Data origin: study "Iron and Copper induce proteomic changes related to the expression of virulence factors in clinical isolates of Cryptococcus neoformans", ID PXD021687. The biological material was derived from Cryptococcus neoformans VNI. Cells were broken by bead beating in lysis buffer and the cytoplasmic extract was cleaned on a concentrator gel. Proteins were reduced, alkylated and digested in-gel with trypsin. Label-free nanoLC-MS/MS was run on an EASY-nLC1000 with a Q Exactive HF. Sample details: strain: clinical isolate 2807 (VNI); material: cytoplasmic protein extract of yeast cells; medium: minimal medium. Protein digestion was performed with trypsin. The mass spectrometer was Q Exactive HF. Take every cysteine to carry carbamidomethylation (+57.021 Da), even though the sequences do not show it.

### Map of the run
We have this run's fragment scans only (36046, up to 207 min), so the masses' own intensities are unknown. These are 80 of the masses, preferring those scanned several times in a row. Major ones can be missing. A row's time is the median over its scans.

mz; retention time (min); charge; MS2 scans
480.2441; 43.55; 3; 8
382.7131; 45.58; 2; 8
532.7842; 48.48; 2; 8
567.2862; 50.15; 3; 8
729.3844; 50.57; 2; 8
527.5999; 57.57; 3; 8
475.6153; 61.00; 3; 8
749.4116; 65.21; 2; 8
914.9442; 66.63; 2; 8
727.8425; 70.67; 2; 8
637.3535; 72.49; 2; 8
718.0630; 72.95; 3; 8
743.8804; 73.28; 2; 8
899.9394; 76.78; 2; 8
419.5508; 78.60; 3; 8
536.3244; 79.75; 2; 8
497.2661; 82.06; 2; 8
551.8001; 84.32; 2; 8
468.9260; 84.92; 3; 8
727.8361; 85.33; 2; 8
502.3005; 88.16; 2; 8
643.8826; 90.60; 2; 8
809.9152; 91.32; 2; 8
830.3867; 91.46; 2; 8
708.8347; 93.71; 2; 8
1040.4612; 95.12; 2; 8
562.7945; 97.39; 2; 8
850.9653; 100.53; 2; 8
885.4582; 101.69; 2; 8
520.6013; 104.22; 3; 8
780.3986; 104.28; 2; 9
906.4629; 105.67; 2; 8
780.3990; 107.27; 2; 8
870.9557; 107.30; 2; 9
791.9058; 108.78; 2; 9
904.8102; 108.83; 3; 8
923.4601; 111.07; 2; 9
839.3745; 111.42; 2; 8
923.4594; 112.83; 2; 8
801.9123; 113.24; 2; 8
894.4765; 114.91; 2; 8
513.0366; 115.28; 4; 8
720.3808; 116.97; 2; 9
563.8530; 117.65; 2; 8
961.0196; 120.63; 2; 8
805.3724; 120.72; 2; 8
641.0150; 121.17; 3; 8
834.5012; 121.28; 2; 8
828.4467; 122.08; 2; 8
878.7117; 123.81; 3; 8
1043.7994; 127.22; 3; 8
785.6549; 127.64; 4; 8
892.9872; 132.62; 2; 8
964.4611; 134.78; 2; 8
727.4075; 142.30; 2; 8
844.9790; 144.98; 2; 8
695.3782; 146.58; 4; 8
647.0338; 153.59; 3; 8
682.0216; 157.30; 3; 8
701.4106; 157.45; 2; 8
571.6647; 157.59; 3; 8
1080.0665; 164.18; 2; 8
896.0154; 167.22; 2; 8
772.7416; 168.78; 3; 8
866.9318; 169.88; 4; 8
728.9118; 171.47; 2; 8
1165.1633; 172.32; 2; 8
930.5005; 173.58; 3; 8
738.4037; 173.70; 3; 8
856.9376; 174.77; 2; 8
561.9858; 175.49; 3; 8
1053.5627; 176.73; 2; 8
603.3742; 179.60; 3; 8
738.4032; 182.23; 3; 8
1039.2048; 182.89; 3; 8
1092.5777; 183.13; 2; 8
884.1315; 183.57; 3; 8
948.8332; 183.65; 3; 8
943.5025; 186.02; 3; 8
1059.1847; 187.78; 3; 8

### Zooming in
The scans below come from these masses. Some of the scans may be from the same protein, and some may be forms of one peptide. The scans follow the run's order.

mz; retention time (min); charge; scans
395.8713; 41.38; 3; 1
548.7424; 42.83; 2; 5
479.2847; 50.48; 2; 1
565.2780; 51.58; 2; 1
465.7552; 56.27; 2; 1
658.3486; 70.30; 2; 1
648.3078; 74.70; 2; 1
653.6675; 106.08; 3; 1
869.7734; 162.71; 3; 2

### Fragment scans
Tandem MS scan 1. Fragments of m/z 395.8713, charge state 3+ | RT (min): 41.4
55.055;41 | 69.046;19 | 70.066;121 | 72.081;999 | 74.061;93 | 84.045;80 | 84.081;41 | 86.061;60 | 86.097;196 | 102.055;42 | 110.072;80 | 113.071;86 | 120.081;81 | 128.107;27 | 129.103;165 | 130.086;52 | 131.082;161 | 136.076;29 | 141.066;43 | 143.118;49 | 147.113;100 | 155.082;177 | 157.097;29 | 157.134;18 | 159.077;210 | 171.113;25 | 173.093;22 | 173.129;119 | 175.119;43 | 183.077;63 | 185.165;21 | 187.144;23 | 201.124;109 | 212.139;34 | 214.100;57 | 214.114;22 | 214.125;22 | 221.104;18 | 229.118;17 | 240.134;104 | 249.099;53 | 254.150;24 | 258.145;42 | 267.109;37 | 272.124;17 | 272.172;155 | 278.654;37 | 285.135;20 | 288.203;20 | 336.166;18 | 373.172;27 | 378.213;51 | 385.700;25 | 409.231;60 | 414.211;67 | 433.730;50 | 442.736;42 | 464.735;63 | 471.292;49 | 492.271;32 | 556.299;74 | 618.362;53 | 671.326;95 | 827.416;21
Candidate: GTVTGVDFHPR (0.99)
Identified fragments: immonium P = 70.066; immonium V = 72.081; immonium T = 74.061; immonium H = 110.072; immonium F = 120.081; GV-28 internal = 129.103; a2 = 131.082; b2-18 = 141.066; GV internal = 157.097; b2 = 159.077; TV-28 internal = 173.129; y1 = 175.119; TV internal = 201.124; b3-18 = 240.134; b3 = 258.145; GVD internal = 272.124; y2 = 272.172; y4^2 = 278.654; FH internal = 285.135; y5^2 = 336.166; TGVD internal = 373.172; y6^2 = 385.700; y3 = 409.231; y7^2 = 414.211; y8^2 = 464.735; y4 = 556.299; y5 = 671.326; y7 = 827.416

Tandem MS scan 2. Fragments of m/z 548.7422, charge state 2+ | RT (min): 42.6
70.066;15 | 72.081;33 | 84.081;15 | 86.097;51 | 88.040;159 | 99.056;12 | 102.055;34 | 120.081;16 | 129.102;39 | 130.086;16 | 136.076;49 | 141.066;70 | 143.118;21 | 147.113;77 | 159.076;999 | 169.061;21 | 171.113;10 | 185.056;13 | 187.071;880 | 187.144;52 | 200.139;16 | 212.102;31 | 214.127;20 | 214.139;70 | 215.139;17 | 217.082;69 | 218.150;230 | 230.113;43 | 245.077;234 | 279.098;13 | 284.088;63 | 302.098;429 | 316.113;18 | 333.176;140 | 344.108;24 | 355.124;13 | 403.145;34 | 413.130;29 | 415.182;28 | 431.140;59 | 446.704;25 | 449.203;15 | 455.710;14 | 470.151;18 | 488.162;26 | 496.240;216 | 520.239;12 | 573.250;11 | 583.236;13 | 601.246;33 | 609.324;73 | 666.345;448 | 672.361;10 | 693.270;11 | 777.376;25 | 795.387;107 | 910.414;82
Candidate: DADEGLYDAK (0.99)
Identified fragments: immonium K-17 = 84.081; immonium L/I = 86.097; a1 = 88.040; immonium E = 102.055; y1-18 = 129.102; y1-17 = 130.086; immonium Y = 136.076; GL-28 internal = 143.118; y1 = 147.113; a2 = 159.076; b2-18 = 169.061; GL internal = 171.113; b2 = 187.071; y2-18 = 200.139; DE-28 internal = 217.082; y2 = 218.150; DE internal = 245.077; YD internal = 279.098; b3-18 = 284.088; b3 = 302.098; ADE internal = 316.113; y3 = 333.176; a4 = 403.145; b4-18 = 413.130; DEGL internal = 415.182; b4 = 431.140; y8-18^2 = 446.704; GLYD internal = 449.203; y8^2 = 455.710; b5-18 = 470.151; b5 = 488.162; y4 = 496.240; a6 = 573.250; b6-18 = 583.236; b6 = 601.246; y5 = 609.324; y6 = 666.345; y7-18 = 777.376; y7 = 795.387; y8 = 910.414

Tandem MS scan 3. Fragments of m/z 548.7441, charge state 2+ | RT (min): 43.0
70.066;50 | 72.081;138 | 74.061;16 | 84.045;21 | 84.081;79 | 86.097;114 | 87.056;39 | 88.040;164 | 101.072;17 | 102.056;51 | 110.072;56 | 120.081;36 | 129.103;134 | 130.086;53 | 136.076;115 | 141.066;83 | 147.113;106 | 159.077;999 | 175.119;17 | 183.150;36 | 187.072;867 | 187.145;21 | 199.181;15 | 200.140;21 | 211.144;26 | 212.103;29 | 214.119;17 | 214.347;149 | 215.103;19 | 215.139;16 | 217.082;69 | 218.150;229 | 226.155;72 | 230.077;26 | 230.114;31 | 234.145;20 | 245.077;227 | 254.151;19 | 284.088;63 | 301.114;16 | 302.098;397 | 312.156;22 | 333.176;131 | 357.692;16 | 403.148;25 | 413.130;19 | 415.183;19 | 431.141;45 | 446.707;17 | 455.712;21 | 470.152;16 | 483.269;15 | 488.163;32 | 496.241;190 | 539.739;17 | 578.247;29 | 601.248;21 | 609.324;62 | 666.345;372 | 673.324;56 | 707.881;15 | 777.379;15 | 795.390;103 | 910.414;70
The same precursor as scan 2 and at about the same time. Shared peaks include that scan's y2, y3, y4, y5, y6, y7, y8 and y8^2.
Candidate: DADEGLYDAK (0.99)
Identified fragments: immonium E-18 = 84.045; immonium K-17 = 84.081; immonium L/I = 86.097; a1 = 88.040; immonium E = 102.056; y1-18 = 129.103; y1-17 = 130.086; immonium Y = 136.076; y1 = 147.113; a2 = 159.077; b2 = 187.072; y2-18 = 200.140; DE-28 internal = 217.082; y2 = 218.150; DE internal = 245.077; b3-18 = 284.088; b3 = 302.098; y3 = 333.176; a4 = 403.148; b4-18 = 413.130; DEGL internal = 415.183; b4 = 431.141; y8-18^2 = 446.707; y8^2 = 455.712; b5-18 = 470.152; b5 = 488.163; y4 = 496.241; parent-18^2 = 539.739; b6 = 601.248; y5 = 609.324; y6 = 666.345; y7-18 = 777.379; y7 = 795.390; y8 = 910.414

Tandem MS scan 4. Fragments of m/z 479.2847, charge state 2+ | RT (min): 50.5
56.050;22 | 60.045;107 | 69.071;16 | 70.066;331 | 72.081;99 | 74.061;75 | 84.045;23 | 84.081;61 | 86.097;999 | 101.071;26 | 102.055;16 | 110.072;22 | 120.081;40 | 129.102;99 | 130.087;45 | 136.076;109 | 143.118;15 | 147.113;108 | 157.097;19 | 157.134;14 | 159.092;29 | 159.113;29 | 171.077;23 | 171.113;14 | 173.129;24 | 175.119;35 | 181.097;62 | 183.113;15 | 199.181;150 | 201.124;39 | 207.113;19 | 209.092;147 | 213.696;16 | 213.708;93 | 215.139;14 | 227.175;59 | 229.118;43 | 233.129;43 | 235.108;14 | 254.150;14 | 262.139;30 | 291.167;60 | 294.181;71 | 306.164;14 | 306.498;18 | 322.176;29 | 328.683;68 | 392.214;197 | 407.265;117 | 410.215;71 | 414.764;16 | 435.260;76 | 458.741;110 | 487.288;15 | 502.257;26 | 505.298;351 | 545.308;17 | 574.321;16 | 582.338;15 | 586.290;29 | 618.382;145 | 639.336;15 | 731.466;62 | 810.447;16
Candidate: EPIILTGSK (0.99)
Identified fragments: immonium S = 60.045; immonium P = 70.066; immonium T = 74.061; immonium E-18 = 84.045; immonium K-17 = 84.081; immonium L/I = 86.097; a1 = 102.055; y1-18 = 129.102; y1-17 = 130.087; y1 = 147.113; II-28 internal = 199.181; b2-18 = 209.092; LT internal = 215.139; II internal = 227.175; y3 = 291.167; b3-18 = 322.176; y4 = 392.214; y8^2 = 414.764; b4-18 = 435.260; y5-18 = 487.288; y5 = 505.298; y6 = 618.382; y7 = 731.466

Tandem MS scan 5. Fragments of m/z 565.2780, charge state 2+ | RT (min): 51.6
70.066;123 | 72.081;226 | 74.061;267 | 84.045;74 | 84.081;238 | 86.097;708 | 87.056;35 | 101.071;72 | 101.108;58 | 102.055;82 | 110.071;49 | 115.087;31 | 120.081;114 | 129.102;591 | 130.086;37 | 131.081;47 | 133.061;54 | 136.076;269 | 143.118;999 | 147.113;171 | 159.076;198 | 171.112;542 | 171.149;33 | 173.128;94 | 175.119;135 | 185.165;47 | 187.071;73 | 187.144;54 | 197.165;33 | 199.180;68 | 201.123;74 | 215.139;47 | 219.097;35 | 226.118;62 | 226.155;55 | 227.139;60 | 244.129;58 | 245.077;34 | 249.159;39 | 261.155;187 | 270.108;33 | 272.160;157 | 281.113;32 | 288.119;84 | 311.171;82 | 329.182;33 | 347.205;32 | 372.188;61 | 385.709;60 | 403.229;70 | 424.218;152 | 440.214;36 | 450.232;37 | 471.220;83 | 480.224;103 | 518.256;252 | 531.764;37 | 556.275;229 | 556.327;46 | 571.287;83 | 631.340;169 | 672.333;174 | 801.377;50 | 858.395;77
Candidate: GLTGETFYNK (0.99)
Identified fragments: immonium T = 74.061; immonium E-18 = 84.045; immonium K-17 = 84.081; immonium L/I = 86.097; immonium N = 87.056; immonium K = 101.108; immonium E = 102.055; immonium F = 120.081; y1-18 = 129.102; y1-17 = 130.086; TG-28 internal = 131.081; immonium Y = 136.076; a2 = 143.118; y1 = 147.113; TG internal = 159.076; b2 = 171.112; GE internal = 187.071; LT-28 internal = 187.144; LT internal = 215.139; y2-17 = 244.129; y2 = 261.155; TGE-18 internal = 270.108; b3 = 272.160; TGE internal = 288.119; b4-18 = 311.171; b4 = 329.182; y3 = 424.218; b5-18 = 440.214; y8-18^2 = 471.220; y8^2 = 480.224; parent-18^2 = 556.275; y4 = 571.287; y5 = 672.333; y6 = 801.377; y7 = 858.395

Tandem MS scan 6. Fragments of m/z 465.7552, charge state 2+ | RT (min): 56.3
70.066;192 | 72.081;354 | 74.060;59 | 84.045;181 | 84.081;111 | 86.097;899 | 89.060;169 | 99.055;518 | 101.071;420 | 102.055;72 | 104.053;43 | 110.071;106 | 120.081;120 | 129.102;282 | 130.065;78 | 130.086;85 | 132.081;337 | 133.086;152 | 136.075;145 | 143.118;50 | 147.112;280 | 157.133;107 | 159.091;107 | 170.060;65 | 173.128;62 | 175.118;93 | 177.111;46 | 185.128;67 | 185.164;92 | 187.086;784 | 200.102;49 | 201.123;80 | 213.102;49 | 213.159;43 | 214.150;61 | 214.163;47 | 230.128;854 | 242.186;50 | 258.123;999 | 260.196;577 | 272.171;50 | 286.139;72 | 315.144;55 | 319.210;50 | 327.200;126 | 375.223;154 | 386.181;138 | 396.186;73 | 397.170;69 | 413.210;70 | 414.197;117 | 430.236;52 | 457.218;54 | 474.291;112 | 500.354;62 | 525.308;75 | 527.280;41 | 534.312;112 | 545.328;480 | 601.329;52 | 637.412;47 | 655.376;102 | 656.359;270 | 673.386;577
Candidate: AWQAVDIK (0.99)
Identified fragments: immonium V = 72.081; immonium Q-17 = 84.045; immonium K-17 = 84.081; immonium L/I = 86.097; immonium Q = 101.071; y1-18 = 129.102; y1-17 = 130.086; y1 = 147.112; immonium W = 159.091; QA internal = 200.102; a2 = 230.128; y2-18 = 242.186; b2 = 258.123; y2 = 260.196; AVD internal = 286.139; WQ internal = 315.144; y3 = 375.223; b3 = 386.181; QAVD internal = 414.197; y7^2 = 430.236; b4 = 457.218; y4 = 474.291; y5 = 545.328; y6-18 = 655.376; y6-17 = 656.359; y6 = 673.386

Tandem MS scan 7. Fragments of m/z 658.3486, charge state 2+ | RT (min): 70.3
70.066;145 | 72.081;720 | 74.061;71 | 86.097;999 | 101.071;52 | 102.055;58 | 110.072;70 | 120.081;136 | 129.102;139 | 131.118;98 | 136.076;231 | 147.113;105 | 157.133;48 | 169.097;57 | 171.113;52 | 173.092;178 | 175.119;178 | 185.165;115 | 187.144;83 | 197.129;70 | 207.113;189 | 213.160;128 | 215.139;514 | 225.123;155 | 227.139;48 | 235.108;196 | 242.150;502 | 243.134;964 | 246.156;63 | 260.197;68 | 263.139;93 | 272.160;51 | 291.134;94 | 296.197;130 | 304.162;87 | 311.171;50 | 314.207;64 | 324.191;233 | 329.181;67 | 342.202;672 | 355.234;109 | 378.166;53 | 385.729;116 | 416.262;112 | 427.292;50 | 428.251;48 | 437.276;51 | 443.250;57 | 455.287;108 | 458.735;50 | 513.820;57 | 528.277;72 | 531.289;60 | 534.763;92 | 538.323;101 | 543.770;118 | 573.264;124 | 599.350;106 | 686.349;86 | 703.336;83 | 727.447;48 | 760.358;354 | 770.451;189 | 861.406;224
Candidate: ELVLTGGDDGIAR (0.99)
Identified fragments: immonium V = 72.081; immonium T = 74.061; immonium L/I = 86.097; a1 = 102.055; GI internal = 171.113; y1 = 175.119; LV-28 internal = 185.165; LV internal = 213.160; a2 = 215.139; b2-18 = 225.123; GIA internal = 242.150; b2 = 243.134; y2 = 246.156; LTG internal = 272.160; a3 = 314.207; b3-18 = 324.191; LTGG internal = 329.181; b3 = 342.202; y4 = 416.262; a4 = 427.292; b4-18 = 437.276; b4 = 455.287; y11-18^2 = 528.277; y5 = 531.289; b5-18 = 538.323; y7 = 703.336; y8 = 760.358; y9 = 861.406

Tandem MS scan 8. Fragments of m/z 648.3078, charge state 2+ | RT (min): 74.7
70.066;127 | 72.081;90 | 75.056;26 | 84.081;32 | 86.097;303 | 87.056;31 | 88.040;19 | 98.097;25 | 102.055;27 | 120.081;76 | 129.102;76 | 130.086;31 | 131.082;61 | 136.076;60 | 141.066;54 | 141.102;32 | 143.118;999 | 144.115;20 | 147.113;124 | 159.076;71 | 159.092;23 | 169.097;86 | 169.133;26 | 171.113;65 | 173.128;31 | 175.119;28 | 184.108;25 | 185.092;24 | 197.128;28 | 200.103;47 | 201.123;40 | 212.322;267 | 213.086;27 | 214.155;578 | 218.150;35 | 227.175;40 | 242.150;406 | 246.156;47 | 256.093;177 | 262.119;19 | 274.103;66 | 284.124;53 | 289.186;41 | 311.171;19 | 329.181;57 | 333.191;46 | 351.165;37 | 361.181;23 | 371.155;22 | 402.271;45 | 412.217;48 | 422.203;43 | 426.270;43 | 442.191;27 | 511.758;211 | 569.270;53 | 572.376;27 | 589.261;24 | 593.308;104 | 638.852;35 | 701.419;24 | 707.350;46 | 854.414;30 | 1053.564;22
Candidate: ASDPAFNPYWK (0.99)
Identified fragments: immonium P = 70.066; immonium K-17 = 84.081; immonium N = 87.056; immonium D = 88.040; immonium F = 120.081; y1-18 = 129.102; y1-17 = 130.086; a2 = 131.082; immonium Y = 136.076; b2-18 = 141.066; y1 = 147.113; b2 = 159.076; immonium W = 159.092; b3-18 = 256.093; b3 = 274.103; DPA internal = 284.124; y2 = 333.191; b4 = 371.155; b5 = 442.191; y8^2 = 511.758; y9^2 = 569.270; b6 = 589.261; y4 = 593.308; y5 = 707.350; y6 = 854.414

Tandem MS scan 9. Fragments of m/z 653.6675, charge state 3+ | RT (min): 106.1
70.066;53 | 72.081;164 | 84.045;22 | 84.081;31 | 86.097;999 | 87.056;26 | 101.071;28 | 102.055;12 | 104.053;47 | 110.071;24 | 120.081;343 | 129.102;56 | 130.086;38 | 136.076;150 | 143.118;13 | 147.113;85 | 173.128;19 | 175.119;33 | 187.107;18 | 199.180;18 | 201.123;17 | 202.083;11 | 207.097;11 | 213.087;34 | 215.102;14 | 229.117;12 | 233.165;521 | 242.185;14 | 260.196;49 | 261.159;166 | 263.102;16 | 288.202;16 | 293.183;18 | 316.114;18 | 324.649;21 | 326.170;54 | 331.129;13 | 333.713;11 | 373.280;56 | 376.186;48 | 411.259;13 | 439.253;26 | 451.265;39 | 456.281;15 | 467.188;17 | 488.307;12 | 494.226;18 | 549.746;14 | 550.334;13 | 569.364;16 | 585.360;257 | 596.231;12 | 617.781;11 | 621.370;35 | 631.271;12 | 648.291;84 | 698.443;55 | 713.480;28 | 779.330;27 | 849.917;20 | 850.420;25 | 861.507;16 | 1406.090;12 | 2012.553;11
Candidate: LFDVDHENQYLPDLIK (0.99)
Identified fragments: immonium P = 70.066; immonium V = 72.081; immonium E-18 = 84.045; immonium K-17 = 84.081; immonium L/I = 86.097; immonium N = 87.056; immonium Q = 101.071; immonium E = 102.055; immonium H = 110.071; immonium F = 120.081; y1-18 = 129.102; y1-17 = 130.086; immonium Y = 136.076; y1 = 147.113; DV-28 internal = 187.107; DL-28 internal = 201.123; PD internal = 213.087; DV internal = 215.102; DL internal = 229.117; a2 = 233.165; y2-18 = 242.185; y2 = 260.196; b2 = 261.159; FD internal = 263.102; y5^2 = 293.183; LPD internal = 326.170; y3 = 373.280; b3 = 376.186; LPDL internal = 439.253; DVDH internal = 467.188; y4 = 488.307; b9^2 = 549.746; y5 = 585.360; b10^2 = 631.271; y6 = 698.443; y14^2 = 849.917; y14^2 13C = 850.420; y7 = 861.507

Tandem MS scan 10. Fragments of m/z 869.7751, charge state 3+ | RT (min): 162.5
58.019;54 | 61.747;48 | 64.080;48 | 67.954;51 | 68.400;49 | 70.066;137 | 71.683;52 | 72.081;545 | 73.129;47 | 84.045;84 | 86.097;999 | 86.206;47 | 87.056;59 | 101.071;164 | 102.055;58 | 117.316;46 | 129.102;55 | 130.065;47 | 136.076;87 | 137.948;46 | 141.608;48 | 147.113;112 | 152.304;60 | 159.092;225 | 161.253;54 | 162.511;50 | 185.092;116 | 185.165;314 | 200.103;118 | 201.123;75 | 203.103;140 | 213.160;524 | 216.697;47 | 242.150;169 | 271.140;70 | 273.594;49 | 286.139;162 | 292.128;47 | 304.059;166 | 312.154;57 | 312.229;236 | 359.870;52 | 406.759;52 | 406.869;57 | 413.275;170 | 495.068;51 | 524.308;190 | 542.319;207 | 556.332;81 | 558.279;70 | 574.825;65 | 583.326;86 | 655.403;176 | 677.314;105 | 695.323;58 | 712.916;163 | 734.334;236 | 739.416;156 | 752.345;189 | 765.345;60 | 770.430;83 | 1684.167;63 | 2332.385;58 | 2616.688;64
Candidate: not identified

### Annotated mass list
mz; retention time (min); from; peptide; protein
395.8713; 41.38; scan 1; GTVTGVDFHPR; Prp8 binding protein (J9VYJ9)
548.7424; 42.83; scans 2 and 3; DADEGLYDAK; Argininosuccinate synthase (J9VRF4)
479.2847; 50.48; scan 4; EPIILTGSK; Prp8 binding protein (J9VYJ9)
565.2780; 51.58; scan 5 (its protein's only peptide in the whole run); GLTGETFYNK; RRM domain-containing protein (J9VG46) (rests on one peptide)
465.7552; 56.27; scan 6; AWQAVDIK; Thiamine pyrophosphokinase (J9VZI2)
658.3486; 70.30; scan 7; ELVLTGGDDGIAR; Prp8 binding protein (J9VYJ9)
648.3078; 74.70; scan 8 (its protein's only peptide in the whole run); ASDPAFNPYWK; Uncharacterized protein (J9W086) (rests on one peptide)
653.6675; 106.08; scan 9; LFDVDHENQYLPDLIK; Thiamine pyrophosphokinase (J9VZI2)
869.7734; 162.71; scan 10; unassigned; -

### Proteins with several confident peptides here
- Scans 1, 4 and 7: 3 peptides of Prp8 binding protein (CNAG_03584, J9VYJ9). These scans cover residues 170-182 and 340-359 of its 374 residues.
- Scans 6 and 9: 2 peptides of Thiamine pyrophosphokinase (CNAG_04440, J9VZI2). These scans cover residues 40-47 and 57-72 of its 236 residues.